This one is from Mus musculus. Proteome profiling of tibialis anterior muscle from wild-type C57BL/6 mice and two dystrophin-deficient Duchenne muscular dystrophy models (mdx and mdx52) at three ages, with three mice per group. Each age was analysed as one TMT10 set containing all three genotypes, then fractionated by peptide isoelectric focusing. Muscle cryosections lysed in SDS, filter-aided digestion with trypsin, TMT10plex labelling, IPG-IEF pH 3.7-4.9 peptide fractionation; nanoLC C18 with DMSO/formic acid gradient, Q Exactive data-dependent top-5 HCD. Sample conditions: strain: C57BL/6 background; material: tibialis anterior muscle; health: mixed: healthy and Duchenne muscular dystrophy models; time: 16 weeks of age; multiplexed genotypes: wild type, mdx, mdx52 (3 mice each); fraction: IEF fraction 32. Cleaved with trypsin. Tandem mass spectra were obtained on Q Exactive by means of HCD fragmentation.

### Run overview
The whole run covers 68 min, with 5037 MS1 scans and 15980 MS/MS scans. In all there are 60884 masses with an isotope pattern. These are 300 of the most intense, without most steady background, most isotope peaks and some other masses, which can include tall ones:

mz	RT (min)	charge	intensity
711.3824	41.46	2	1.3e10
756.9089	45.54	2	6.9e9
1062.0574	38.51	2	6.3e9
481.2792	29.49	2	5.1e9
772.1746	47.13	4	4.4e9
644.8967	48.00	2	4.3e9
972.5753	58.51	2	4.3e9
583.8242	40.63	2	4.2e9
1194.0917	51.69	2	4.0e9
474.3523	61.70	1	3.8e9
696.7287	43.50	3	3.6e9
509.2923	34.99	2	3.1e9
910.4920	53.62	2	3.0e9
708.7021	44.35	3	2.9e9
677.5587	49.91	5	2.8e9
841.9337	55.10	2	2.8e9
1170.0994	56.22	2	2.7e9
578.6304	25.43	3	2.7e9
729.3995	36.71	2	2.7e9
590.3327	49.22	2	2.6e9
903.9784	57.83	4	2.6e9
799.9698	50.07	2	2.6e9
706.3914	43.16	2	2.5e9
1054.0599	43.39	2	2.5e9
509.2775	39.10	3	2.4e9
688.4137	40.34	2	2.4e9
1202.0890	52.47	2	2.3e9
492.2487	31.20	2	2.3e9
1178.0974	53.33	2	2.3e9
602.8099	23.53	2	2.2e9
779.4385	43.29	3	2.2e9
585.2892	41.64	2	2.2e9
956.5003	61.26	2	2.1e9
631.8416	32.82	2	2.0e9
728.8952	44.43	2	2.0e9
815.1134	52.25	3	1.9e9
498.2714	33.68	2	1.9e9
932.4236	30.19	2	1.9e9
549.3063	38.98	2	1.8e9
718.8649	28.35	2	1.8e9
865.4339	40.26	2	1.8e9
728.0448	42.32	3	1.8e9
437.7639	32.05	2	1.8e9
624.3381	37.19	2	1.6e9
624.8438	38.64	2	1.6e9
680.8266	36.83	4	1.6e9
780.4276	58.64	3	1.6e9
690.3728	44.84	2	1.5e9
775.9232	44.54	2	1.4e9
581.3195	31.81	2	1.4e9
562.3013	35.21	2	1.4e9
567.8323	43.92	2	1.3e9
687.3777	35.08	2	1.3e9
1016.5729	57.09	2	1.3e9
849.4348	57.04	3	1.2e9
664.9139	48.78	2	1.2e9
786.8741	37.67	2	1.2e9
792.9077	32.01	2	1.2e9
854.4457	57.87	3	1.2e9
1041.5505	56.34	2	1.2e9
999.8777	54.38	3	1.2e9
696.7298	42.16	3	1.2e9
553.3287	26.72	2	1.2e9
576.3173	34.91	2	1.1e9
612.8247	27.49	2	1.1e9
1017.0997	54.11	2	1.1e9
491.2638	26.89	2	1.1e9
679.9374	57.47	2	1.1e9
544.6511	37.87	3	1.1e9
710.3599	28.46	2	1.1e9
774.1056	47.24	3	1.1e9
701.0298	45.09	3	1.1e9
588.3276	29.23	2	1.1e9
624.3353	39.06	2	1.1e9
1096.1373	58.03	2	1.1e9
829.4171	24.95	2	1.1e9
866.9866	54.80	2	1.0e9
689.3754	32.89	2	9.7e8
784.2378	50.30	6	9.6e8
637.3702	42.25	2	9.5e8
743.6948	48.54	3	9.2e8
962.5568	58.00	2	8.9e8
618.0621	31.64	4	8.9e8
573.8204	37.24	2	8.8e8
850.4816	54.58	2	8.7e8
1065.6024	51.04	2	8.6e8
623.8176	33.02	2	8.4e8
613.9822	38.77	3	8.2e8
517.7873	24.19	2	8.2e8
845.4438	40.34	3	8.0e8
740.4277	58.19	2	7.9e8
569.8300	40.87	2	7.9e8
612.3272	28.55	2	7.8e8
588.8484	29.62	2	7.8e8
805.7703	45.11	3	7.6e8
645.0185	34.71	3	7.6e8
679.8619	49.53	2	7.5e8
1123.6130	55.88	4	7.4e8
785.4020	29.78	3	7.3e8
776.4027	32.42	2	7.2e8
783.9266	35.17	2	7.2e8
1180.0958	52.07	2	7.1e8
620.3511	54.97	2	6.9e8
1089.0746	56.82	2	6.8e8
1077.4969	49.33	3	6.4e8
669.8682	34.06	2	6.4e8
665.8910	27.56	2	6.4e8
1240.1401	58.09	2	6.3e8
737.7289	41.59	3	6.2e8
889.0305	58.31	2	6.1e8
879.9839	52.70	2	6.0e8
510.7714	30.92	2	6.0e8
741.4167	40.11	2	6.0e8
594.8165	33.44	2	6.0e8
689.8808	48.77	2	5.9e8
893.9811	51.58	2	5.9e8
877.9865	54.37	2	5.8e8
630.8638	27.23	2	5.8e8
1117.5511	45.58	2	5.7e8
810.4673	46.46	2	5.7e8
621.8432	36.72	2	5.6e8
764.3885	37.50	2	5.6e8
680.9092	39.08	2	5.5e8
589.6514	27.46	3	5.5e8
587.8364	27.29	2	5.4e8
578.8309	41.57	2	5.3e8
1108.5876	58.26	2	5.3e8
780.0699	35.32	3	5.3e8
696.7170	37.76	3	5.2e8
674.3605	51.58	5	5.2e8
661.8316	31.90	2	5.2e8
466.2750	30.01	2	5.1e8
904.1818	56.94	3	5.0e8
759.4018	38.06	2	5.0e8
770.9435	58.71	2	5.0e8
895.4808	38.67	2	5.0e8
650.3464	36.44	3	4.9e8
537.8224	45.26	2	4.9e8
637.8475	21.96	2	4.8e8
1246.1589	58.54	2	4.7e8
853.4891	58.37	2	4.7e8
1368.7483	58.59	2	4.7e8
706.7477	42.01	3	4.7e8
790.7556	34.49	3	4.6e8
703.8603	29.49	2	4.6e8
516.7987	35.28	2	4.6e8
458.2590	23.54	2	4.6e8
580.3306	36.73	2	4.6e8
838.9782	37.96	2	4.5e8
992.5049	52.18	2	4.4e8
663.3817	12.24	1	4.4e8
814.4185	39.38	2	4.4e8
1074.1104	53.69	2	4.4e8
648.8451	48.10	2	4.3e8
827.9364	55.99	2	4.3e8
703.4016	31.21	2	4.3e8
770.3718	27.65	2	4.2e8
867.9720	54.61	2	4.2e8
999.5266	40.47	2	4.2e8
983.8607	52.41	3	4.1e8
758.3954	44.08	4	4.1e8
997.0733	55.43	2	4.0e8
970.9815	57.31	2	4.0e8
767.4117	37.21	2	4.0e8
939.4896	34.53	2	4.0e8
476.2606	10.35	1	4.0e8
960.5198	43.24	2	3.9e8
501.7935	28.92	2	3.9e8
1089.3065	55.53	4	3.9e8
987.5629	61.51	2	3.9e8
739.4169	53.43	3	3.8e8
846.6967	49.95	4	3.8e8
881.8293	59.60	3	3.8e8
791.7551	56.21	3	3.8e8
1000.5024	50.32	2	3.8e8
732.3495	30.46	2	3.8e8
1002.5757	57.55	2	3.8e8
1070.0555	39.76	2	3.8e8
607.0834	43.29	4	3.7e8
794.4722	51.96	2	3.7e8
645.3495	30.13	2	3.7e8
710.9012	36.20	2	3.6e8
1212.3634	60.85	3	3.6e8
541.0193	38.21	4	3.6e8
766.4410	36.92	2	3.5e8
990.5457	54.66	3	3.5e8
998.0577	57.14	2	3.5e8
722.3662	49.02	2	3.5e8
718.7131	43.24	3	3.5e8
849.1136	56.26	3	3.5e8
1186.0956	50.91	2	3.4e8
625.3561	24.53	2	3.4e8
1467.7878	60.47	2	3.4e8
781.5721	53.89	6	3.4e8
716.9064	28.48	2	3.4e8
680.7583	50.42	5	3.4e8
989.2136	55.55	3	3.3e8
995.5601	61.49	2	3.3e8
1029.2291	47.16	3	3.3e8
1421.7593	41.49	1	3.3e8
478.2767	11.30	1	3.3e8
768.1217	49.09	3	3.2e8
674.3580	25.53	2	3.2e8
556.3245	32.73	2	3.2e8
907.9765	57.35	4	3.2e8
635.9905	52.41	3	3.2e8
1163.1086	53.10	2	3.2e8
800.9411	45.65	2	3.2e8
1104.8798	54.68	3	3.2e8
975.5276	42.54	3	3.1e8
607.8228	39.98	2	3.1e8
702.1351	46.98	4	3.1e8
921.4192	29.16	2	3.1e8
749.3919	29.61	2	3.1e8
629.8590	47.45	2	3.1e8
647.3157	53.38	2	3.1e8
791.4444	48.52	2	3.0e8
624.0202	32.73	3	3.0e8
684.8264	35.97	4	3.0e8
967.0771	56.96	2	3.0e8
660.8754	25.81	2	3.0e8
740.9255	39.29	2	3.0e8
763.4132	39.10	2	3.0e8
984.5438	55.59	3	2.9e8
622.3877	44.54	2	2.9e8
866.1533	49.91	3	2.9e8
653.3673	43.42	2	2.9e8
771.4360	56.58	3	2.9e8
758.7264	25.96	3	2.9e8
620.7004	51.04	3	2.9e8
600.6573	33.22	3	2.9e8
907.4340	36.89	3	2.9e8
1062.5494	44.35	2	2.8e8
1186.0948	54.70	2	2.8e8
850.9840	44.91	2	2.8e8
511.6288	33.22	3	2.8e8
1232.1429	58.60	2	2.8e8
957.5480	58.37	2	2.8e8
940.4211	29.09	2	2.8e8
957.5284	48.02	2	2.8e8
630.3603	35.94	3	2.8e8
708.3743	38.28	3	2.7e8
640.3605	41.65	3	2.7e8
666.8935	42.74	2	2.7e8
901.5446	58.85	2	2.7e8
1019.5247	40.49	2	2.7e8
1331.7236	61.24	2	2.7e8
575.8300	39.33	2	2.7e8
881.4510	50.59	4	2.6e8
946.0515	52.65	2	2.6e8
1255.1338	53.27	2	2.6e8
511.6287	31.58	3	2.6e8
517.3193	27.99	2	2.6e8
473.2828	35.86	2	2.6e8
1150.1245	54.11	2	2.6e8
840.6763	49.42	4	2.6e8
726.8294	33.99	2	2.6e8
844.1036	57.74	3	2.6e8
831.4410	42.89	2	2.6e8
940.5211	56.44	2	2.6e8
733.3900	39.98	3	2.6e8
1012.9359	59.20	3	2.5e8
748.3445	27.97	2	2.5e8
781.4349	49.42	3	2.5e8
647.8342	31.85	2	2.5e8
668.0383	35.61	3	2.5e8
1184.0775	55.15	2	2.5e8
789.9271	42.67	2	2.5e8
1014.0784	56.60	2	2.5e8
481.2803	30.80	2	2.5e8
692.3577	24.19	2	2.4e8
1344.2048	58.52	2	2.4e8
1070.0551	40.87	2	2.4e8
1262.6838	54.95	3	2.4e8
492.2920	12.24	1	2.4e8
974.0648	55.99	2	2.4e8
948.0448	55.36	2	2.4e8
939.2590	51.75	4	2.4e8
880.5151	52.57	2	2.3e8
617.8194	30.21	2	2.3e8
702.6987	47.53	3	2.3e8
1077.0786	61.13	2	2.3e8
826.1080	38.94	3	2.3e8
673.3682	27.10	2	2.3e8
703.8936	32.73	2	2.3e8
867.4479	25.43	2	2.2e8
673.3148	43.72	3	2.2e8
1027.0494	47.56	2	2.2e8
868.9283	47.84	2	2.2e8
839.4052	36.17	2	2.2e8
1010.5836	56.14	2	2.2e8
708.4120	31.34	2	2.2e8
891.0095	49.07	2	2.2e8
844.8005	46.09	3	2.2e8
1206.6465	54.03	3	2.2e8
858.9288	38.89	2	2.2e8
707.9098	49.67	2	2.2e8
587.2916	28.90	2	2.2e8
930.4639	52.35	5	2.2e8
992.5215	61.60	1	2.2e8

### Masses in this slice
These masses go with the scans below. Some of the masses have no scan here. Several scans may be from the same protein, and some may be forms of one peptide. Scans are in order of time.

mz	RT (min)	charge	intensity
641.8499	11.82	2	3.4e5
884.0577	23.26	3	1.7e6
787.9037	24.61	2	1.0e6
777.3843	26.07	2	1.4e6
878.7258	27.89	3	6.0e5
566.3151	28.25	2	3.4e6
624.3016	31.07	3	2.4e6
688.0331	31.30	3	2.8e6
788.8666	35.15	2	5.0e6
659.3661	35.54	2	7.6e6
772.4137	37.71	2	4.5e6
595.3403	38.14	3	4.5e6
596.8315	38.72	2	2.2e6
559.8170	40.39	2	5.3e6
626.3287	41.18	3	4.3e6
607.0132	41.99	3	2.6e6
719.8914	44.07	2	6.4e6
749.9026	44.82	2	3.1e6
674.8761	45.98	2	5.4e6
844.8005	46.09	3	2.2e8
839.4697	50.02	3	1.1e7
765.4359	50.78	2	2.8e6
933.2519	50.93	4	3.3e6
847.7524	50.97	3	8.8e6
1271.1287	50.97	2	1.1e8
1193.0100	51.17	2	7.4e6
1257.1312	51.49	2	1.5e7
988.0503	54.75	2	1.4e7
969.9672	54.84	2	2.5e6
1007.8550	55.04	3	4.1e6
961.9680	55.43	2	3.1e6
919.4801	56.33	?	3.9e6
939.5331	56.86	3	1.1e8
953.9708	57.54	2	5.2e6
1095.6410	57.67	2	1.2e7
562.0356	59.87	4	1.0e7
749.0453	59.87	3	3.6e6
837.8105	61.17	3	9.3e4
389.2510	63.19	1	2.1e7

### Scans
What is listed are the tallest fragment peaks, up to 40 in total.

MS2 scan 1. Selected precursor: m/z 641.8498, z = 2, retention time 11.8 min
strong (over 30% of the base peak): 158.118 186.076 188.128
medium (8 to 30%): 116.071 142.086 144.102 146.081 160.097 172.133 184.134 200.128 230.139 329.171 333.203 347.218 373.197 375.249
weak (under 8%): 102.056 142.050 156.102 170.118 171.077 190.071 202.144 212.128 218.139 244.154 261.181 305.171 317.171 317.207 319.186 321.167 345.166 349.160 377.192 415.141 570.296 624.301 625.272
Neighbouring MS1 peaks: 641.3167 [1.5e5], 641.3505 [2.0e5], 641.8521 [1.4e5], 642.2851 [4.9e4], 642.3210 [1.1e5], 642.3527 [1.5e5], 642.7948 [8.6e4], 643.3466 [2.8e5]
Proposed peptide: none found

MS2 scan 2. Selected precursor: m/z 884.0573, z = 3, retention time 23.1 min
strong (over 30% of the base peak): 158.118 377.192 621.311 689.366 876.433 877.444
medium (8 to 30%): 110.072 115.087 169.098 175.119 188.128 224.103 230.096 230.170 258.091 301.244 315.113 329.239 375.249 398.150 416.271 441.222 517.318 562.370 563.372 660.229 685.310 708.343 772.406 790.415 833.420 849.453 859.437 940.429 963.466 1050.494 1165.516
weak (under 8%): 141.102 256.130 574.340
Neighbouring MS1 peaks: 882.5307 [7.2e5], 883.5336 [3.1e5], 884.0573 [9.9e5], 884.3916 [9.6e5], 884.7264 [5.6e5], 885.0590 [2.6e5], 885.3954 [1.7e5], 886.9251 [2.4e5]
Proposed peptide: (tmt)-VSTGDTSPC(cam)GTEDSSPASPM(ox)HER
Probability: 99%
Alternatives: none in contention
Peak identities: 110.072 = imm H, 141.102 = internal-PA-CO, 169.098 = internal-PA, 175.119 = y1, 230.096 = internal-PC(cam)-CO, 230.170 = intact tag, 256.130 = internal-SPA, 258.091 = internal-PC(cam), 301.244 = a1, 315.113 = internal-PC(cam)G, 329.239 = b1, 416.271 = b2, 441.222 = y3, 517.318 = b3, 574.340 = b4, 621.311 = y5-CH4SO, 660.229 = internal-PC(cam)GTED, 685.310 = y5, 689.366 = b5, 708.343 = y6-CH4SO, 772.406 = b6-H2O, 790.415 = b6, 849.453 = a7, 859.437 = b7-H2O, 876.433 = y8-CH4SO, 877.444 = b7, 940.429 = y8, 963.466 = y9-CH4SO, 1050.494 = y10-CH4SO, 1165.516 = y11-CH4SO

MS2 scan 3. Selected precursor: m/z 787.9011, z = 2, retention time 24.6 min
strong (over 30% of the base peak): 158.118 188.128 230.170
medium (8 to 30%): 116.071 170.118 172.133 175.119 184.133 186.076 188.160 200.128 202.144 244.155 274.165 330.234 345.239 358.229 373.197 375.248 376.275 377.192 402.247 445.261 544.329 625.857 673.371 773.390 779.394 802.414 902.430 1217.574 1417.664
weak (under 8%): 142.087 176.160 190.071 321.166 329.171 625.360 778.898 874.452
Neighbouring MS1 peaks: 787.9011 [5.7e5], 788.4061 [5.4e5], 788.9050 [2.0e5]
Proposed peptide: (tmt)-QSVEEANGENLR
Probability: 99%
Alternatives: none in contention
Peak identities: 175.119 = y1, 230.170 = intact tag, 330.234 = a1, 358.229 = b1, 402.247 = y3, 445.261 = b2, 544.329 = b3, 673.371 = b4, 773.390 = y7, 778.898 = precursor-H2O²⁺, 779.394 = precursor-NH3²⁺, 802.414 = b5, 902.430 = y8, 1217.574 = y11

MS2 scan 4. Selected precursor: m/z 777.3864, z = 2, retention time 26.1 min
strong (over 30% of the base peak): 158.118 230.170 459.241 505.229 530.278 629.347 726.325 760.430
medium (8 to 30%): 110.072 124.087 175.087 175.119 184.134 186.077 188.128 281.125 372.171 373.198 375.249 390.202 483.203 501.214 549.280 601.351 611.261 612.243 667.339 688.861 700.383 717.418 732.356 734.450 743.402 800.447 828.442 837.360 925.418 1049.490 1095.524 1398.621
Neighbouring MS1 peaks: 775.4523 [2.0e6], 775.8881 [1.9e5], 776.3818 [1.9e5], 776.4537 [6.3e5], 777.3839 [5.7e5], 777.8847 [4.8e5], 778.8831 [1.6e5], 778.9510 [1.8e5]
Proposed peptide: (tmt)-GGDAVAQPQE(me)HAM
Probability: 40%
Alternatives: none in contention
Peak identities: 110.072 = imm H, 230.170 = intact tag, 281.125 = internal-E(me)H, 459.241 = b3, 483.203 = y4-H2O, 501.214 = y4, 530.278 = b4, 601.351 = a5, 611.261 = y5-H2O, 612.243 = y5-NH3, 629.347 = b5, 667.339 = b11²⁺, 700.383 = b6, 726.325 = y6, 800.447 = a7, 828.442 = b7, 837.360 = y7-NH3, 925.418 = y8, 1095.524 = y10

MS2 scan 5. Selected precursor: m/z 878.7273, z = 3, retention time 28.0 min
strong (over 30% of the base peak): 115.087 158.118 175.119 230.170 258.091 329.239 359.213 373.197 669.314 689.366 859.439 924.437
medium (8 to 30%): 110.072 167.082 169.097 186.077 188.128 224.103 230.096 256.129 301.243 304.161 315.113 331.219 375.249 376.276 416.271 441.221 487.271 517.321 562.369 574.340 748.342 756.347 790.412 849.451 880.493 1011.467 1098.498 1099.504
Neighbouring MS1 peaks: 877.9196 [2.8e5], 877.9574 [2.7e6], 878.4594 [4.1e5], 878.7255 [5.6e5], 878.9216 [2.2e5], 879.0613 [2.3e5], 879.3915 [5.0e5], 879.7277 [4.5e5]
Relative to scan 2, this peptide measures about 15.99 Da lighter. The peaks in common include that scan's b1, b2, b3, b4, b5, b6, y1 and y3. Shifted by that mass: that scan's y5 to 669.314, y8 to 924.437.
Proposed peptide: (tmt)-VSTGDTSPC(cam)GTEDSSPASPMHER
Probability: 99%
Alternatives: none in contention
Peak identities: 110.072 = imm H, 169.097 = internal-PA, 175.119 = y1, 230.096 = internal-PC(cam)-CO, 230.170 = intact tag, 256.129 = internal-SPA, 258.091 = internal-PC(cam), 301.243 = a1, 304.161 = y2, 315.113 = internal-PC(cam)G, 329.239 = b1, 416.271 = b2, 441.221 = y3, 517.321 = b3, 574.340 = b4, 669.314 = y5, 689.366 = b5, 756.347 = y6, 790.412 = b6, 859.439 = b7-H2O, 924.437 = y8, 1011.467 = y9, 1098.498 = y10, 1099.504 = y10 M+1

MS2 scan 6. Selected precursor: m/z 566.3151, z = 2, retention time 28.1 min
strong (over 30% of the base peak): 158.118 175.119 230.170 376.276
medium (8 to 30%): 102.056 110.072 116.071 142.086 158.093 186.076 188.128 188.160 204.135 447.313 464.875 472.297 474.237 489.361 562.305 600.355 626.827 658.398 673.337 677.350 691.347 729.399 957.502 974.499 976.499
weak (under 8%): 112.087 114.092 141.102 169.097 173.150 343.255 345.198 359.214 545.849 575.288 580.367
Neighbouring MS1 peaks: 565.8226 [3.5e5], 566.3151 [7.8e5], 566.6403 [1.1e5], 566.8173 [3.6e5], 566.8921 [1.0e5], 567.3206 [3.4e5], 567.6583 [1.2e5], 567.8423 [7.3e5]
Proposed peptide: (tmt)-LEQEVER
Probability: 85%
Alternatives: none in contention
Peak identities: 102.056 = imm E, 112.087 = imm R-NH3, 158.093 = y1-NH3, 175.119 = y1, 230.170 = intact tag, 343.255 = b1, 472.297 = b2, 600.355 = b3, 729.399 = b4, 957.502 = b6

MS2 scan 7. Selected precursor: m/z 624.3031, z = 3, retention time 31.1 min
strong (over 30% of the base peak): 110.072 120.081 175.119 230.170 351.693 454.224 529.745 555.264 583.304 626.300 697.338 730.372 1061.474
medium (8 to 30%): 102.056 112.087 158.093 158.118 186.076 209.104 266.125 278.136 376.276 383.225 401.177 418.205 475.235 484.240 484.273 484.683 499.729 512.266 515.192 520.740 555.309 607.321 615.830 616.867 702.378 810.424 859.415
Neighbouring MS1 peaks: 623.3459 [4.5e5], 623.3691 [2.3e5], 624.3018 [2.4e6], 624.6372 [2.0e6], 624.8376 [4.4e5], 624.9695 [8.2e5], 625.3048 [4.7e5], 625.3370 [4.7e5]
Proposed peptide: (tmt)-H(ox)EAFESDLAAHQDR
Probability: 90%
Alternatives: none in contention
Peak identities: 102.056 = imm E, 110.072 = imm H, 112.087 = imm R-NH3, 120.081 = imm F, 158.093 = y1-NH3, 175.119 = y1, 209.104 = internal-AH, 230.170 = intact tag, 266.125 = internal-HQ, 278.136 = y4²⁺, 383.225 = b1, 401.177 = y3-NH3, 418.205 = y3, 454.224 = y8-H2O²⁺, 484.273 = a2, 512.266 = b2, 555.264 = y4, 555.309 = a3, 583.304 = b3, 626.300 = y5, 697.338 = y6, 702.378 = a4, 730.372 = b4, 810.424 = y7, 859.415 = b5, 1061.474 = b7

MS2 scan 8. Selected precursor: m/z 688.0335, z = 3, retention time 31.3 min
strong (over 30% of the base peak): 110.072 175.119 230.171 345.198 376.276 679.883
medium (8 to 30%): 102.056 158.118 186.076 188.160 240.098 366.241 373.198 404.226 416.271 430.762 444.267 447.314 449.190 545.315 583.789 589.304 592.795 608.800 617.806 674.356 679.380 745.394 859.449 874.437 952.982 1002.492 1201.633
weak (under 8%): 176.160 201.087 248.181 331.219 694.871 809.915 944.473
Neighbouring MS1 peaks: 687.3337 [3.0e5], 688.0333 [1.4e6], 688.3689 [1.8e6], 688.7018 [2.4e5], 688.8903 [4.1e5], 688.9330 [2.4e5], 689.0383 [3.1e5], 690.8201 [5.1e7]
Proposed peptide: (tmt)-DVTEAEQAEEQAK(tmt)R
Probability: 99%
Alternatives: none in contention
Peak identities: 102.056 = imm E, 175.119 = y1, 230.171 = intact tag, 345.198 = b1, 366.241 = y4²⁺, 416.271 = a2, 430.762 = y5²⁺, 444.267 = b2, 545.315 = b3, 674.356 = b4, 694.871 = y10²⁺, 745.394 = b5, 809.915 = y12²⁺, 859.449 = y13²⁺, 874.437 = b6, 1002.492 = b7

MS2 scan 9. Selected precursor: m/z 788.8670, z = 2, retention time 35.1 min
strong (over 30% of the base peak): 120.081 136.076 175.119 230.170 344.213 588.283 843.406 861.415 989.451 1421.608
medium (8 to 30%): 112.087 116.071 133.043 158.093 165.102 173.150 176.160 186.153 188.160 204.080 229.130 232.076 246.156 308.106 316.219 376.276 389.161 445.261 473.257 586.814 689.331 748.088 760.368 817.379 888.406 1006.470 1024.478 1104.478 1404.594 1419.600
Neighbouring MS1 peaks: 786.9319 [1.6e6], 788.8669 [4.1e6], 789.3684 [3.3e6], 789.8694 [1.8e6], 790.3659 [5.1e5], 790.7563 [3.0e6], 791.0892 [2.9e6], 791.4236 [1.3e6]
Proposed peptide: (tmt)-NEDTATYFC(cam)AR
Probability: 99%
Alternatives: none in contention
Peak identities: 112.087 = imm R-NH3, 120.081 = imm F, 133.043 = imm C(cam), 136.076 = imm Y, 158.093 = y1-NH3, 175.119 = y1, 204.080 = internal-C(cam)A-CO, 229.130 = y2-NH3, 230.170 = intact tag, 232.076 = internal-C(cam)A, 246.156 = y2, 308.106 = internal-FC(cam), 316.219 = a1, 344.213 = b1, 389.161 = y3-NH3, 445.261 = a2, 473.257 = b2, 588.283 = b3, 689.331 = b4, 760.368 = b5, 843.406 = b6-H2O, 861.415 = b6, 888.406 = y7, 989.451 = y8, 1006.470 = b7-H2O, 1024.478 = b7, 1104.478 = y9

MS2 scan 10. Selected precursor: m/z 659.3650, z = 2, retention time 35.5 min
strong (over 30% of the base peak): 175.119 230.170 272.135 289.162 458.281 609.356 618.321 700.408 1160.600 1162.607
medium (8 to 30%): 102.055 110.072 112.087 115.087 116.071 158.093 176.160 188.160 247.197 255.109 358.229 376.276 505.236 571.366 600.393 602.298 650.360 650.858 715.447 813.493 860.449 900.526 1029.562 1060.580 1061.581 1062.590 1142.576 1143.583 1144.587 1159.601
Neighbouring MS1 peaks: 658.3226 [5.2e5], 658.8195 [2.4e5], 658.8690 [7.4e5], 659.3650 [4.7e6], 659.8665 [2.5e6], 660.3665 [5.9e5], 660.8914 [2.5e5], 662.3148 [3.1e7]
Proposed peptide: (tmt)-K(succ)LELSENR
Probability: 90%
Alternatives: none in contention
Peak identities: 102.055 = imm E, 112.087 = imm R-NH3, 158.093 = y1-NH3, 175.119 = y1, 230.170 = intact tag, 272.135 = y2-NH3, 289.162 = y2, 458.281 = b1, 505.236 = y4, 571.366 = b2, 618.321 = y5, 650.360 = precursor-H2O²⁺, 650.858 = precursor-NH3²⁺, 700.408 = b3, 813.493 = b4, 860.449 = y7, 900.526 = b5, 1029.562 = b6

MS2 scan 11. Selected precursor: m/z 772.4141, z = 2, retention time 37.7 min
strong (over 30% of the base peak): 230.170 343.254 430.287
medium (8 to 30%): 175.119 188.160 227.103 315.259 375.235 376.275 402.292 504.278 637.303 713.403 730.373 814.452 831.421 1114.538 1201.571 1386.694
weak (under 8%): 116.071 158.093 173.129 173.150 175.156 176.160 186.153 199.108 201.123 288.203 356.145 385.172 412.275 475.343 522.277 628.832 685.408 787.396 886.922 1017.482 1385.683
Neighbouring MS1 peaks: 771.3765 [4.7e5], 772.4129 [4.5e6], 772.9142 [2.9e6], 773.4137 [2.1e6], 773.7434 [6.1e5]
Proposed peptide: (tmt)-LSPGETPEESLR
Probability: 99%
Alternatives: none in contention
Peak identities: 158.093 = y1-NH3, 173.129 = internal-SL-CO, 175.119 = y1, 199.108 = internal-TP, 201.123 = internal-SL, 227.103 = internal-PE, 230.170 = intact tag, 288.203 = y2, 315.259 = a1, 343.254 = b1, 356.145 = internal-PEE, 375.235 = y3, 385.172 = internal-PGET, 402.292 = a2, 412.275 = b2-H2O, 430.287 = b2, 504.278 = y4, 685.408 = a5, 713.403 = b5, 730.373 = y6, 814.452 = b6, 831.421 = y7, 1017.482 = y9, 1114.538 = y10, 1201.571 = y11

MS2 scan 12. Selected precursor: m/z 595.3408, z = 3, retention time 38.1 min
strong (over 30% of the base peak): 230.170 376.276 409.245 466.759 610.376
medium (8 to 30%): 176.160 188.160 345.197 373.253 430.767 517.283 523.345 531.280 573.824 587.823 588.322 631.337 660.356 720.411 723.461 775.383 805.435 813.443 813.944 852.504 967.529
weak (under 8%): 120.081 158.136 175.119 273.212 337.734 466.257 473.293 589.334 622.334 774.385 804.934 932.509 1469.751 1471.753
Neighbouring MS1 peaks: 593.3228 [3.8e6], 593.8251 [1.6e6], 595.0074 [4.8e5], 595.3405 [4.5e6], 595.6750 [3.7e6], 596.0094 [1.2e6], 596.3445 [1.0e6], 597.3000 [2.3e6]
Proposed peptide: (tmt)-DK(tmt)DDELSFK(tmt)
Probability: 99%
Alternatives: none in contention
Peak identities: 120.081 = imm F, 230.170 = intact tag, 345.197 = b1, 376.276 = y1, 409.245 = b3²⁺, 466.759 = b4²⁺, 473.293 = internal-K(tmt)D, 523.345 = y2, 531.280 = b5²⁺, 587.823 = b6²⁺, 588.322 = internal-K(tmt)DD, 589.334 = precursor-H2O³⁺, 610.376 = y3, 622.334 = b7-H2O²⁺, 631.337 = b7²⁺, 720.411 = y8²⁺, 723.461 = y4, 852.504 = y5, 932.509 = b4, 967.529 = y6

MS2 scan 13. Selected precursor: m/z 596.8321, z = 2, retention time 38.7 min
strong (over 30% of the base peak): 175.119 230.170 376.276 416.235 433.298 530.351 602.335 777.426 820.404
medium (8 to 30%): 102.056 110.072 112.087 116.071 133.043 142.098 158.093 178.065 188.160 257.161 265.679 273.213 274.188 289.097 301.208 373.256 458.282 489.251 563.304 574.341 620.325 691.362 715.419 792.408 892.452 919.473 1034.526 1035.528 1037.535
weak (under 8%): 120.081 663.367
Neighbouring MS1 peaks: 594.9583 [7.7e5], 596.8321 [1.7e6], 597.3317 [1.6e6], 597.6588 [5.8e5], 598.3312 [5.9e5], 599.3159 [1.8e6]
Proposed peptide: (tmt)-ADDVVW(kyn)VR
Probability: 75%
Alternatives: (tmt)-ADDVW(kyn)VVR (prob. 10%)
These differ by one swap of neighbours.
Peak identities under the best match: 112.087 = imm R-NH3, 158.093 = y1-NH3, 175.119 = y1, 230.170 = intact tag, 257.161 = y2-NH3, 273.213 = a1, 274.188 = y2, 301.208 = b1, 416.235 = b2, 777.426 = y6, 892.452 = y7, 919.473 = b6

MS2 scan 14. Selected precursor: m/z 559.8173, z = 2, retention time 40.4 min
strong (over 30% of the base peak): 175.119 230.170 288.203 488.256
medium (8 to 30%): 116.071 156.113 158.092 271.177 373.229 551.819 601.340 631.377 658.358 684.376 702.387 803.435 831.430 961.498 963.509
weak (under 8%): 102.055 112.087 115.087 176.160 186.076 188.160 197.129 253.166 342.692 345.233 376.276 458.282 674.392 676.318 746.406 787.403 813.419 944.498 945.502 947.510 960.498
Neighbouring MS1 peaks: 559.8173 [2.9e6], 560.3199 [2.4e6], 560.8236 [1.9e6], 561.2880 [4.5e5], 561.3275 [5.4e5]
Proposed peptide: (tmt)-E(me)DLTEIR
Probability: 90%
Alternatives: none in contention
Peak identities: 102.055 = imm E, 112.087 = imm R-NH3, 158.092 = y1-NH3, 175.119 = y1, 230.170 = intact tag, 271.177 = y2-NH3, 288.203 = y2, 345.233 = a1, 373.229 = b1, 488.256 = b2, 601.340 = b3, 631.377 = y5, 674.392 = a4, 684.376 = b4-H2O, 702.387 = b4, 746.406 = y6, 803.435 = a5, 813.419 = b5-H2O, 831.430 = b5

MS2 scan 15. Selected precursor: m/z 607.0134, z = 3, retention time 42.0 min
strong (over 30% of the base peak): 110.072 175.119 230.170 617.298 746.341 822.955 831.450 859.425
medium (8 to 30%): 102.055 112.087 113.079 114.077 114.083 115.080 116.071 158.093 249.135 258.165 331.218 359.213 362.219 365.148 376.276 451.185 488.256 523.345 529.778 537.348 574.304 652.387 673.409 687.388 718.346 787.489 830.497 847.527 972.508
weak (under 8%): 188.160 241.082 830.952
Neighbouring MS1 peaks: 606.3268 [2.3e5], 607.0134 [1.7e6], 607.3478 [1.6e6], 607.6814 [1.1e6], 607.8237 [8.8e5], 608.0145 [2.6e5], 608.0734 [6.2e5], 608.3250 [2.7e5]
Proposed peptide: (tmt)-EEEELISLK(tmt)DR
Probability: 99%
Alternatives: none in contention
Peak identities: 102.055 = imm E, 112.087 = imm R-NH3, 158.093 = y1-NH3, 175.119 = y1, 230.170 = intact tag, 331.218 = a1, 359.213 = b1, 488.256 = b2, 537.348 = y7²⁺, 617.298 = b3, 673.409 = internal-SLK(tmt)D, 718.346 = a4, 746.341 = b4, 822.955 = b10²⁺, 830.497 = y5-NH3, 847.527 = y5, 859.425 = b5, 972.508 = b6

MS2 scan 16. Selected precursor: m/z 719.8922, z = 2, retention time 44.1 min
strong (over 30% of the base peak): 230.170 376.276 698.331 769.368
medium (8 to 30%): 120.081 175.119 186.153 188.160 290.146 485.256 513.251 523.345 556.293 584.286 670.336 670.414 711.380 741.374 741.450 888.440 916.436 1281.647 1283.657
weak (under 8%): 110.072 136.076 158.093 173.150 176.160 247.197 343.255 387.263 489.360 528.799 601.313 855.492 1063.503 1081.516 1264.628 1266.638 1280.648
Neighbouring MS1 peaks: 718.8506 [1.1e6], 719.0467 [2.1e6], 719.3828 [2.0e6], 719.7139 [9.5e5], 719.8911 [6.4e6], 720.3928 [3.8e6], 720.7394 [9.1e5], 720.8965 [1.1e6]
Proposed peptide: (tmt)-D(-h2o)EGANAFFK(tmt)
Probability: 75%
Alternatives: (tmt)-DE(-h2o)GANAFFK(tmt) (prob. 10%)
The site of the modification is ambiguous.
Peak identities under the best match: 120.081 = imm F, 230.170 = intact tag, 376.276 = y1, 485.256 = a3, 513.251 = b3, 523.345 = y2, 556.293 = a4, 584.286 = b4, 670.336 = a5, 670.414 = y3, 698.331 = b5, 711.380 = precursor-NH3²⁺, 741.374 = a6, 741.450 = y4, 769.368 = b6, 855.492 = y5, 888.440 = a7, 916.436 = b7, 1063.503 = b8

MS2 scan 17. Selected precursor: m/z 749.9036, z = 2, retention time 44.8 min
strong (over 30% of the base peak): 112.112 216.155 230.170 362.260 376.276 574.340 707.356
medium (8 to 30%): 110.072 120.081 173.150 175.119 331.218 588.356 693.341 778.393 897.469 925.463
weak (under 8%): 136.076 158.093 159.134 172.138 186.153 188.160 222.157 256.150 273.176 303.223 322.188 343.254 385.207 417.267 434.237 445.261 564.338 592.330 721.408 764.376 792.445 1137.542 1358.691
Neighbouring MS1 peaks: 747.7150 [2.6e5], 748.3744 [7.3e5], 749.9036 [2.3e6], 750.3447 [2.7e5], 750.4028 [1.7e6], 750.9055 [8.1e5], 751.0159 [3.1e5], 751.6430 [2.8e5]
Proposed peptide: (tmt)-TNFDGFPDK(tmt)
Probability: 75%
Alternatives: none in contention
Peak identities: 120.081 = imm F, 230.170 = intact tag, 303.223 = a1, 331.218 = b1, 376.276 = y1, 417.267 = a2, 445.261 = b2, 564.338 = a3, 588.356 = y3, 592.330 = b3, 707.356 = b4, 764.376 = b5, 792.445 = y5

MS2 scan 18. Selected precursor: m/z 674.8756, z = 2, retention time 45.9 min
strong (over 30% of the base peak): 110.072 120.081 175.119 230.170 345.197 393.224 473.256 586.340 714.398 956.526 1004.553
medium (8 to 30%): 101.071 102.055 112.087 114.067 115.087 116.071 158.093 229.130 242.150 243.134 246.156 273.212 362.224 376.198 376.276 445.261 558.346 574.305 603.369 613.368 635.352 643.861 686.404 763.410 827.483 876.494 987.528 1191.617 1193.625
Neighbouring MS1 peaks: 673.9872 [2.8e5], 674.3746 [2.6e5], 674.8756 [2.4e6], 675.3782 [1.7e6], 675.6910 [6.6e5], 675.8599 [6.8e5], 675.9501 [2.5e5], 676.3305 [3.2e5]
Proposed peptide: (tmt)-DQLQLEFAR
Probability: 99%
Alternatives: none in contention
Peak identities: 101.071 = imm Q, 102.055 = imm E, 112.087 = imm R-NH3, 120.081 = imm F, 158.093 = y1-NH3, 175.119 = y1, 229.130 = y2-NH3, 230.170 = intact tag, 242.150 = internal-QL, 243.134 = internal-LE, 246.156 = y2, 345.197 = b1, 376.198 = y3-NH3, 393.224 = y3, 445.261 = a2, 473.256 = b2, 558.346 = a3, 586.340 = b3, 635.352 = y5, 686.404 = a4, 714.398 = b4, 763.410 = y6, 827.483 = b5, 876.494 = y7, 956.526 = b6, 987.528 = y8-NH3, 1004.553 = y8

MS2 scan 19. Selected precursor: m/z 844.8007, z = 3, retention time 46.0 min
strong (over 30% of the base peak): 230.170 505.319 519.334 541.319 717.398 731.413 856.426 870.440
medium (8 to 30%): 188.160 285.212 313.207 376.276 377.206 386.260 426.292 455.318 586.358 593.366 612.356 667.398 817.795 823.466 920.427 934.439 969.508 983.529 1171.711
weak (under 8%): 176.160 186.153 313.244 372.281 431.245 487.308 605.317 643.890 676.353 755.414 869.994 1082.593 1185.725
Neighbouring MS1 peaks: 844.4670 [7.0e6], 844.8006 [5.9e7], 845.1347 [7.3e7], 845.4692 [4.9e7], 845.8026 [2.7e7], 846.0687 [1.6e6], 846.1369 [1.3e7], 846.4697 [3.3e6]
Proposed peptide: (tmt)-M(ox)LDAE(me)DIVNTPK(tmt)PDEK(tmt)
Probability: 35%
Alternatives: (tmt)-M(ox)LDAEDIVNTPK(tmt)PD(me)EK(tmt) (prob. 25%); (tmt)-M(ox)LDAED(me)IVNTPK(tmt)PDEK(tmt) (prob. 10%); (tmt)-M(ox)LDAEDIVNTPK(tmt)PDE(me)K(tmt) (prob. 10%)
The site of the modification is ambiguous.
Peak identities under the best match: 230.170 = intact tag, 376.276 = y1, 377.206 = b1, 426.292 = b2-CH4SO, 487.308 = y2-H2O, 505.319 = y2, 541.319 = b3-CH4SO, 586.358 = y6²⁺, 605.317 = b3, 612.356 = b4-CH4SO, 667.398 = internal-PK(tmt)PD, 676.353 = b4, 717.398 = y4, 755.414 = b5-CH4SO, 823.466 = precursor-CH4SO³⁺, 870.440 = b6-CH4SO, 934.439 = b6, 983.529 = b7-CH4SO, 1082.593 = b8-CH4SO, 1171.711 = y6

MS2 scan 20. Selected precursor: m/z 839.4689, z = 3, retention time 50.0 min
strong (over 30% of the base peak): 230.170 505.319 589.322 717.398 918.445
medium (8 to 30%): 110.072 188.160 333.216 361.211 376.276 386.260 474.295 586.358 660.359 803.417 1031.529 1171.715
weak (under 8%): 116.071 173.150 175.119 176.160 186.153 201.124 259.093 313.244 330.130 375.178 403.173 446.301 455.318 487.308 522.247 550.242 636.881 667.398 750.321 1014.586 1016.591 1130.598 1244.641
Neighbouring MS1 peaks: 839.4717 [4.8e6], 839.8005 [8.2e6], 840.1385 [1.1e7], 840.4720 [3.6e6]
Proposed peptide: (tmt)-MLDAE(me)DIVNTPK(tmt)PDEK(tmt)
Probability: 90%
Alternatives: none in contention
Peak identities: 230.170 = intact tag, 259.093 = internal-E(me)D, 330.130 = internal-DAE(me), 333.216 = a1, 361.211 = b1, 376.276 = y1, 446.301 = a2, 455.318 = internal-PK(tmt), 474.295 = b2, 487.308 = y2-H2O, 505.319 = y2, 586.358 = y6²⁺, 589.322 = b3, 636.881 = y7²⁺, 660.359 = b4, 667.398 = internal-PK(tmt)PD, 717.398 = y4, 803.417 = b5, 918.445 = b6, 1031.529 = b7, 1130.598 = b8, 1171.715 = y6, 1244.641 = b9

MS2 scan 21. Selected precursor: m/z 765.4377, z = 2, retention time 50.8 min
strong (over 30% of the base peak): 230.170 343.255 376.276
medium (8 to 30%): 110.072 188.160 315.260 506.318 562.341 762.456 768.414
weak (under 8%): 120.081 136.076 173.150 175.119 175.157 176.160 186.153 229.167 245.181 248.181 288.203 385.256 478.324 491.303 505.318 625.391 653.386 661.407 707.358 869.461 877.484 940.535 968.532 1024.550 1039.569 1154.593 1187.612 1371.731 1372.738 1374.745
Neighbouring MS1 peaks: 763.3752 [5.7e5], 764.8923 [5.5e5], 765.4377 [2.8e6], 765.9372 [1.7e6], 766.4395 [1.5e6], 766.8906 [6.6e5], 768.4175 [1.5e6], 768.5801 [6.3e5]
Proposed peptide: (tmt)-LYFDTVADK(tmt)
Probability: 99%
Alternatives: none in contention
Peak identities: 120.081 = imm F, 136.076 = imm Y, 230.170 = intact tag, 315.260 = a1, 343.255 = b1, 376.276 = y1, 478.324 = a2, 491.303 = y2, 506.318 = b2, 562.341 = y3, 625.391 = a3, 653.386 = b3, 661.407 = y4, 762.456 = y5, 768.414 = b4, 869.461 = b5, 877.484 = y6, 940.535 = a6, 968.532 = b6, 1024.550 = y7, 1039.569 = b7, 1154.593 = b8, 1187.612 = y8

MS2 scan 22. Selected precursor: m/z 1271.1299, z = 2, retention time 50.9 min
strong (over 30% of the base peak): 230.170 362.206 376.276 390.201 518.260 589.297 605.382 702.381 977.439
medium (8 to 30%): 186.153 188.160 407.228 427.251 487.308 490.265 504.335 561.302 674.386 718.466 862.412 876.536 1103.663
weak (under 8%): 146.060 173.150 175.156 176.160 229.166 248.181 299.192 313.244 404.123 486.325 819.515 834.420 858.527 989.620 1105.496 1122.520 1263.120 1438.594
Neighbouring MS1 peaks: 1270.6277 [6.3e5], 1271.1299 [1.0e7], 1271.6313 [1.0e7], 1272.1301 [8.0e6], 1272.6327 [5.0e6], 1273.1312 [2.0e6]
Proposed peptide: (tmt)-C(cam)QAIC(cam)DQW(diox)DNLGTLTQK(tmt)
Probability: 85%
Alternatives: none in contention
Peak identities: 230.170 = intact tag, 362.206 = a1, 376.276 = y1, 390.201 = b1, 404.123 = internal-C(cam)DQ, 486.325 = y2-H2O, 487.308 = y2-NH3, 490.265 = a2, 504.335 = y2, 518.260 = b2, 561.302 = a3, 589.297 = b3, 605.382 = y3, 674.386 = a4, 702.381 = b4, 718.466 = y4, 819.515 = y5, 834.420 = a5, 858.527 = y6-H2O, 862.412 = b5, 876.536 = y6, 977.439 = b6, 989.620 = y7, 1103.663 = y8, 1105.496 = b7, 1438.594 = b9

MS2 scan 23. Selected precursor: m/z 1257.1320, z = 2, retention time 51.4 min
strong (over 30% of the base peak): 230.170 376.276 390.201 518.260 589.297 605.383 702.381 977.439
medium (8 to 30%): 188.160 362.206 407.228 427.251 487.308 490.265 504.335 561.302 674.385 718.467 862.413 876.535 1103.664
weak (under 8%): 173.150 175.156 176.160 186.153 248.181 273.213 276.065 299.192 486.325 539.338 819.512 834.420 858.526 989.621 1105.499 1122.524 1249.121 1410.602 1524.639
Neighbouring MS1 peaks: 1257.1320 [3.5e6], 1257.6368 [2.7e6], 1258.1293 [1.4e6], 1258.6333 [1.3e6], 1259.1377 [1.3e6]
Compared with scan 22, this peptide measures about 28.00 Da lighter. Recurring here: that scan's y1, y2, y3, y4, y5, y6, y7 and y8. Shifted by that mass: that scan's b9 to 1410.602.
Proposed peptide: (tmt)-C(cam)QAIC(cam)DQW(kyn)DNLGTLTQK(tmt)
Probability: 90%
Alternatives: none in contention
Peak identities: 230.170 = intact tag, 276.065 = internal-C(cam)D, 362.206 = a1, 376.276 = y1, 390.201 = b1, 486.325 = y2-H2O, 487.308 = y2-NH3, 490.265 = a2, 504.335 = y2, 518.260 = b2, 561.302 = a3, 589.297 = b3, 605.383 = y3, 674.385 = a4, 702.381 = b4, 718.467 = y4, 819.512 = y5, 834.420 = a5, 858.526 = y6-H2O, 862.413 = b5, 876.535 = y6, 977.439 = b6, 989.621 = y7, 1103.664 = y8, 1105.499 = b7, 1410.602 = b9, 1524.639 = b10

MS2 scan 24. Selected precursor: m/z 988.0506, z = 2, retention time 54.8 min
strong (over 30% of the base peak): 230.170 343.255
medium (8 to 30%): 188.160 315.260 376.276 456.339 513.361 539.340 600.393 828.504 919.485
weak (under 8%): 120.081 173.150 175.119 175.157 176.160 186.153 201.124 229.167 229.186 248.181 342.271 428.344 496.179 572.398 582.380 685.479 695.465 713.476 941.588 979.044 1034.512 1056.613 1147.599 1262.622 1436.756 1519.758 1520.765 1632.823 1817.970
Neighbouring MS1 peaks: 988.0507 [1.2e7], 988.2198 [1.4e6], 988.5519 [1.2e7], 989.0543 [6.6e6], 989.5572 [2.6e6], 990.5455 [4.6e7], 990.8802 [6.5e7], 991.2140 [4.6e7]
Proposed peptide: (tmt)-LLGSLDIDHNQ(deam)YK(tmt)
Probability: 70%
Alternatives: (tmt)-LLGSLDIDHN(deam)QYK(tmt) (prob. 25%)
The site of the modification is ambiguous.
Peak identities under the best match: 201.124 = internal-SL, 230.170 = intact tag, 315.260 = a1, 343.255 = b1, 376.276 = y1, 428.344 = a2, 456.339 = b2, 496.179 = internal-DHNQ(deam), 513.361 = b3, 539.340 = y2, 572.398 = a4, 582.380 = b4-H2O, 600.393 = b4, 685.479 = a5, 695.465 = b5-H2O, 713.476 = b5, 828.504 = b6, 919.485 = y5, 941.588 = b7, 979.044 = precursor-H2O²⁺, 1034.512 = y6, 1056.613 = b8, 1147.599 = y7, 1262.622 = y8, 1436.756 = b11, 1519.758 = y11, 1520.765 = y11 M+1

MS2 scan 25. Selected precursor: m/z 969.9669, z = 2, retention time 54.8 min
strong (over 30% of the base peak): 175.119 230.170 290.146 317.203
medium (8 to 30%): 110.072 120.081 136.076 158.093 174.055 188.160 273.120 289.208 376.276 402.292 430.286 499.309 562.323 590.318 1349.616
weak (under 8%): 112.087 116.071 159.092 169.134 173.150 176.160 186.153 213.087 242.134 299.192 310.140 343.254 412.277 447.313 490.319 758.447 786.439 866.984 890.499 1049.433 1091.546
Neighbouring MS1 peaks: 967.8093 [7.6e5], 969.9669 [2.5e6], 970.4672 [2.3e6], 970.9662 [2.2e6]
Proposed peptide: (tmt)-SLC(cam)PVSW(diox)VSAWDDR
Probability: 80%
Alternatives: (tmt)-SLC(cam)PVSWVSAW(diox)DDR (prob. 10%)
The site of the modification is ambiguous.
Peak identities under the best match: 112.087 = imm R-NH3, 158.093 = y1-NH3, 159.092 = imm W, 175.119 = y1, 230.170 = intact tag, 273.120 = y2-NH3, 289.208 = a1, 290.146 = y2, 317.203 = b1, 402.292 = a2, 412.277 = b2-H2O, 430.286 = b2, 562.323 = a3, 590.318 = b3, 758.447 = a5, 786.439 = b5, 1049.433 = y8-NH3, 1091.546 = b7, 1349.616 = y11

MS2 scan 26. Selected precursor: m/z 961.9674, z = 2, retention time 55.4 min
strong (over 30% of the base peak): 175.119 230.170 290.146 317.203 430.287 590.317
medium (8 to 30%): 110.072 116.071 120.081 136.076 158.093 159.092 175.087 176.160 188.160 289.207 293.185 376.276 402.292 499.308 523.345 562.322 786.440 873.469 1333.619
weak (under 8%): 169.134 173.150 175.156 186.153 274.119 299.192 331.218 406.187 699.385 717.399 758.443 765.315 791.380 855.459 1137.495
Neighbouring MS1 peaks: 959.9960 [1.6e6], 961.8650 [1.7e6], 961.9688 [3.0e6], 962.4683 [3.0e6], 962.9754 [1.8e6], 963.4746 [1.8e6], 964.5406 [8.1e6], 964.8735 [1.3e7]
Proposed peptide: (tmt)-SLC(cam)PVSWVSAW(ox)DDR
Probability: 65%
Alternatives: none in contention
Peak identities: 158.093 = y1-NH3, 159.092 = imm W, 175.119 = y1, 230.170 = intact tag, 274.119 = internal-SW, 289.207 = a1, 290.146 = y2, 317.203 = b1, 402.292 = a2, 430.287 = b2, 562.322 = a3, 590.317 = b3, 758.443 = a5, 765.315 = y6, 786.440 = b5, 855.459 = b6-H2O, 873.469 = b6, 1137.495 = y9, 1333.619 = y11

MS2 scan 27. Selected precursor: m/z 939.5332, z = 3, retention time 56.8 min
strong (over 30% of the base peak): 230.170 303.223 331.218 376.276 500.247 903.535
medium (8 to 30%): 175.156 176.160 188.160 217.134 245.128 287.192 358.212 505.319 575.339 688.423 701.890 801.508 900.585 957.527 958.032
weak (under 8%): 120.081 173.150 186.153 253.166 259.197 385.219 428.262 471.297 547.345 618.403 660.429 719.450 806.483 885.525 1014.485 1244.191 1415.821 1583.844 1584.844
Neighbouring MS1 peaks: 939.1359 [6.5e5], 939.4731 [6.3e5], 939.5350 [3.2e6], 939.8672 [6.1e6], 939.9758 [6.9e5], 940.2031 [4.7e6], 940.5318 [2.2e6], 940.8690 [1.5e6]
Proposed peptide: (tmt)-TPFLLVGTQIDLRDDPSTIEK(tmt)
Probability: 99%
Alternatives: none in contention
Peak identities: 120.081 = imm F, 217.134 = internal-PF-CO, 230.170 = intact tag, 245.128 = internal-PF, 253.166 = y2²⁺, 303.223 = a1, 331.218 = b1, 358.212 = internal-PFL, 376.276 = y1, 385.219 = internal-DLR, 471.297 = internal-PFLL, 500.247 = internal-DLRD, 505.319 = y2, 547.345 = a3, 575.339 = b3, 618.403 = y3, 660.429 = a4, 688.423 = b4, 701.890 = y10²⁺, 719.450 = y4, 801.508 = b5, 806.483 = y5, 885.525 = y6-H2O, 903.535 = y6, 957.527 = b15²⁺, 958.032 = b15²⁺ M+1

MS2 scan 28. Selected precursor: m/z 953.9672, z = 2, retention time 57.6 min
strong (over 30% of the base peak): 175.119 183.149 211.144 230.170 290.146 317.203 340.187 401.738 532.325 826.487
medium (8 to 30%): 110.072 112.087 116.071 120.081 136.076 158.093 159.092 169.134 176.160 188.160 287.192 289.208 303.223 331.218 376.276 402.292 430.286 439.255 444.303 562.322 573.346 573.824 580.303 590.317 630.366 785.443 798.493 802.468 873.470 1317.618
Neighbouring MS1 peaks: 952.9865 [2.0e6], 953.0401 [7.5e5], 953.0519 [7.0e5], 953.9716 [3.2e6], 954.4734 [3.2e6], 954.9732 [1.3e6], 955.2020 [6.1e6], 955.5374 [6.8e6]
Proposed peptide: (tmt)-SLC(cam)PVSWVSAWDDR
Probability: 90%
Alternatives: none in contention
Peak identities: 112.087 = imm R-NH3, 158.093 = y1-NH3, 159.092 = imm W, 175.119 = y1, 230.170 = intact tag, 289.208 = a1, 290.146 = y2, 317.203 = b1, 402.292 = a2, 430.286 = b2, 562.322 = a3, 590.317 = b3, 873.470 = b6, 1317.618 = y11

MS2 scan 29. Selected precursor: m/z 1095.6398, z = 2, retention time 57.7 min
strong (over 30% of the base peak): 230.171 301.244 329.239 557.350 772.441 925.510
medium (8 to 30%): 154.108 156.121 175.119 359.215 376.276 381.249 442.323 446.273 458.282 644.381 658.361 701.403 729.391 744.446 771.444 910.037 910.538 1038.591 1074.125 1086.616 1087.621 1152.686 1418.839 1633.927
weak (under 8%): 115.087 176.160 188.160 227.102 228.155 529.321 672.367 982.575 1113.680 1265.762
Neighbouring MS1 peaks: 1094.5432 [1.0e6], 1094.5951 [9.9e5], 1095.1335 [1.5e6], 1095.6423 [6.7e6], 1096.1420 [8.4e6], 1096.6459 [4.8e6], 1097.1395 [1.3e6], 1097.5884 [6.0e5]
Proposed peptide: (tmt)-VLDSGAPIK(ac)IPVGPETLGR
Probability: 90%
Alternatives: none in contention
Peak identities: 175.119 = y1, 227.102 = internal-PE, 230.171 = intact tag, 301.244 = a1, 329.239 = b1, 381.249 = internal-PIK(ac), 442.323 = b2, 446.273 = y4, 557.350 = b3, 644.381 = b4, 672.367 = y6, 701.403 = b5, 729.391 = y7, 744.446 = a6, 772.441 = b6, 925.510 = y9, 982.575 = b8, 1038.591 = y10, 1152.686 = b9, 1265.762 = b10, 1418.839 = y13, 1633.927 = y16

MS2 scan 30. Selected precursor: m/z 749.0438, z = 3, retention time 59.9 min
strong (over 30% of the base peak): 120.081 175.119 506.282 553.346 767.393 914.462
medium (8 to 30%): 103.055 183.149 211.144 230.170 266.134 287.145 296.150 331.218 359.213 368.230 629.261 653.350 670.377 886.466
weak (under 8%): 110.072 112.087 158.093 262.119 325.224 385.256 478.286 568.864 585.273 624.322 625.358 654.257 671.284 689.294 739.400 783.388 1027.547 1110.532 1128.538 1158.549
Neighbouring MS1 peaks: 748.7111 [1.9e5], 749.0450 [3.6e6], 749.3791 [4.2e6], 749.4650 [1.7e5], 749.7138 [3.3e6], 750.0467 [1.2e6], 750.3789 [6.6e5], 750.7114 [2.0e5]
Proposed peptide: (tmt)-EFFNFLPLSSQDPAPIR + a calcium ion in place of two protons (+37.947 Da) (site open)
Probability: 90%
Alternatives: none in contention
Peak identities: 112.087 = imm R-NH3, 120.081 = imm F, 158.093 = y1-NH3, 175.119 = y1, 183.149 = internal-LP-CO, 211.144 = internal-LP, 230.170 = intact tag, 262.119 = internal-FN, 331.218 = a1, 359.213 = b1, 368.230 = y3-NH3, 385.256 = y3, 478.286 = a2, 506.282 = b2, 553.346 = y5, 625.358 = a3, 653.350 = b3, 689.294 = y6-NH3, 739.400 = a4, 767.393 = b4, 886.466 = a5, 914.462 = b5, 1027.547 = b6

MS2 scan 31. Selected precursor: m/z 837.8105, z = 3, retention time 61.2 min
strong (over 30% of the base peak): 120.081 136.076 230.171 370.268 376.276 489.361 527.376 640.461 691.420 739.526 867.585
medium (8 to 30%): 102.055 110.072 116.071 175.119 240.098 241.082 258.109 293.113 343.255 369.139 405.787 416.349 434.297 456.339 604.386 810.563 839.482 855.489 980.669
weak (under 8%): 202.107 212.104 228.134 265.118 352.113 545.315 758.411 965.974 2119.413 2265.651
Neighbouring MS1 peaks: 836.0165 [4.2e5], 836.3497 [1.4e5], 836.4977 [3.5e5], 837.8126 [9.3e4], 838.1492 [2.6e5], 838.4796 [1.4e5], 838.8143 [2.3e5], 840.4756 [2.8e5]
Proposed peptide: (tmt)-LLAIVAGLYEQEQYSDLK(tmt)
Probability: 99%
Alternatives: none in contention
Peak identities: 102.055 = imm E, 136.076 = imm Y, 228.134 = internal-VAG, 230.171 = intact tag, 240.098 = internal-EQ-H2O, 258.109 = internal-EQ, 265.118 = internal-YE-CO, 293.113 = internal-YE, 343.255 = b1, 376.276 = y1, 456.339 = b2, 489.361 = y2, 527.376 = b3, 604.386 = y3, 640.461 = b4, 691.420 = y4, 739.526 = b5, 810.563 = b6, 867.585 = b7, 980.669 = b8

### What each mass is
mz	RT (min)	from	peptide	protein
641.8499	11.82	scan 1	not assigned	-
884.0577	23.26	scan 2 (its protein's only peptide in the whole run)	(tmt)-VSTGDTSPC(cam)GTEDSSPASPM(ox)HER	Uncharacterized protein KIAA0930 homolog (Q3UE31) (rests on one peptide)
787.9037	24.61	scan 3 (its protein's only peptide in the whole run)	(tmt)-QSVEEANGENLR	Cep85 (rests on one peptide)
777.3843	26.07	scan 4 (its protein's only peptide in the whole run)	(tmt)-GGDAVAQPQE(me)HAM (only a guess)	Cacnb1 (or a close relative), if the peptide is right (rests on one peptide)
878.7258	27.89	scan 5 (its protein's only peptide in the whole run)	(tmt)-VSTGDTSPC(cam)GTEDSSPASPMHER	Uncharacterized protein KIAA0930 homolog (Q3UE31) (rests on one peptide)
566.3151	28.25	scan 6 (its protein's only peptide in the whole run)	(tmt)-LEQEVER	Crocc (or a close relative) (rests on one peptide)
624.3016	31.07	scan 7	(tmt)-H(ox)EAFESDLAAHQDR	Actn3 (or a close relative)
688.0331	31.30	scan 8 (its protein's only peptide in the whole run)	(tmt)-DVTEAEQAEEQAK(tmt)R	Tbl3 (rests on one peptide)
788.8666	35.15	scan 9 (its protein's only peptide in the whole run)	(tmt)-NEDTATYFC(cam)AR	Anti-CEA 79 single chain Fv (Q921A6) (rests on one peptide)
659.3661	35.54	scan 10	(tmt)-K(succ)LELSENR	Anp32a (or a close relative)
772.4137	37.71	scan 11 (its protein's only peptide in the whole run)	(tmt)-LSPGETPEESLR	Ppp1r18 (rests on one peptide)
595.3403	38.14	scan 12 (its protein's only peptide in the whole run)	(tmt)-DK(tmt)DDELSFK(tmt)	Abi1 (rests on one peptide)
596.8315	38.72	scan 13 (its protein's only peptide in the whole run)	(tmt)-ADDVVW(kyn)VR (uncertain)	Dars1, if the peptide is right (rests on one peptide)
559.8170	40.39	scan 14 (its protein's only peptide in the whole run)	(tmt)-E(me)DLTEIR	Rplp0 (rests on one peptide)
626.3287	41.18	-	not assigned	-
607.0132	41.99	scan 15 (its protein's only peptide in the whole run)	(tmt)-EEEELISLK(tmt)DR	Tnnt2 (rests on one peptide)
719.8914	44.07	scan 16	(tmt)-D(-h2o)EGANAFFK(tmt) (site uncertain)	Slc25a4
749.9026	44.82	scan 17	(tmt)-TNFDGFPDK(tmt) (uncertain)	-
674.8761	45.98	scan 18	(tmt)-DQLQLEFAR	Actn3
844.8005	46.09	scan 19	(tmt)-M(ox)LDAE(me)DIVNTPK(tmt)PDEK(tmt) (only a guess)	Actn3, if the peptide is right
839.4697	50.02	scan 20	(tmt)-MLDAE(me)DIVNTPK(tmt)PDEK(tmt)	Actn3
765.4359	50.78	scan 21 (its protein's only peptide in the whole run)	(tmt)-LYFDTVADK(tmt)	Dusp14 (rests on one peptide)
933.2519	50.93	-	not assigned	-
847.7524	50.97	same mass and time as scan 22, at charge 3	(tmt)-C(cam)QAIC(cam)DQW(diox)DNLGTLTQK(tmt)	Actn3
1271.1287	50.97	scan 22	(tmt)-C(cam)QAIC(cam)DQW(diox)DNLGTLTQK(tmt)	Actn3
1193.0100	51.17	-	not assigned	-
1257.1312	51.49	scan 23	(tmt)-C(cam)QAIC(cam)DQW(kyn)DNLGTLTQK(tmt)	Actn3
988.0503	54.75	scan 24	(tmt)-LLGSLDIDHNQ(deam)YK(tmt) (site uncertain)	Myh6 (or a close relative)
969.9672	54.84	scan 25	(tmt)-SLC(cam)PVSW(diox)VSAWDDR (site uncertain)	Cox6b1
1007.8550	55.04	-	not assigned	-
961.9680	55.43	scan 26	(tmt)-SLC(cam)PVSWVSAW(ox)DDR (uncertain)	Cox6b1, if the peptide is right
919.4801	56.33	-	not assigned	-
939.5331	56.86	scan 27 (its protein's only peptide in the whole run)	(tmt)-TPFLLVGTQIDLRDDPSTIEK(tmt)	Cdc42 (rests on one peptide)
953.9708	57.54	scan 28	(tmt)-SLC(cam)PVSWVSAWDDR	Cox6b1
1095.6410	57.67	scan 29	(tmt)-VLDSGAPIK(ac)IPVGPETLGR	Atp5f1b
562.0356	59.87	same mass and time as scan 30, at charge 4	(tmt)-EFFNFLPLSSQDPAPIR with a calcium ion in place of two protons (+37.947 Da) (unlocalised)	Pccb
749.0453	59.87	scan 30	(tmt)-EFFNFLPLSSQDPAPIR with a calcium ion in place of two protons (+37.947 Da); the site is not settled	Pccb
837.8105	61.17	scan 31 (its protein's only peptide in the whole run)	(tmt)-LLAIVAGLYEQEQYSDLK(tmt)	Ankfy1 (rests on one peptide)
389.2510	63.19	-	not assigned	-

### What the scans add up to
- Scans 7, 18, 20, 22 and 23: 4 peptides of Alpha-actinin-3 (Actn3, O88990). These scans cover residues 234-249, 450-463, 489-505 and 521-529 of its 900 residues. 1 of the peptides could also come from a close relative. Scan 19 may belong here too.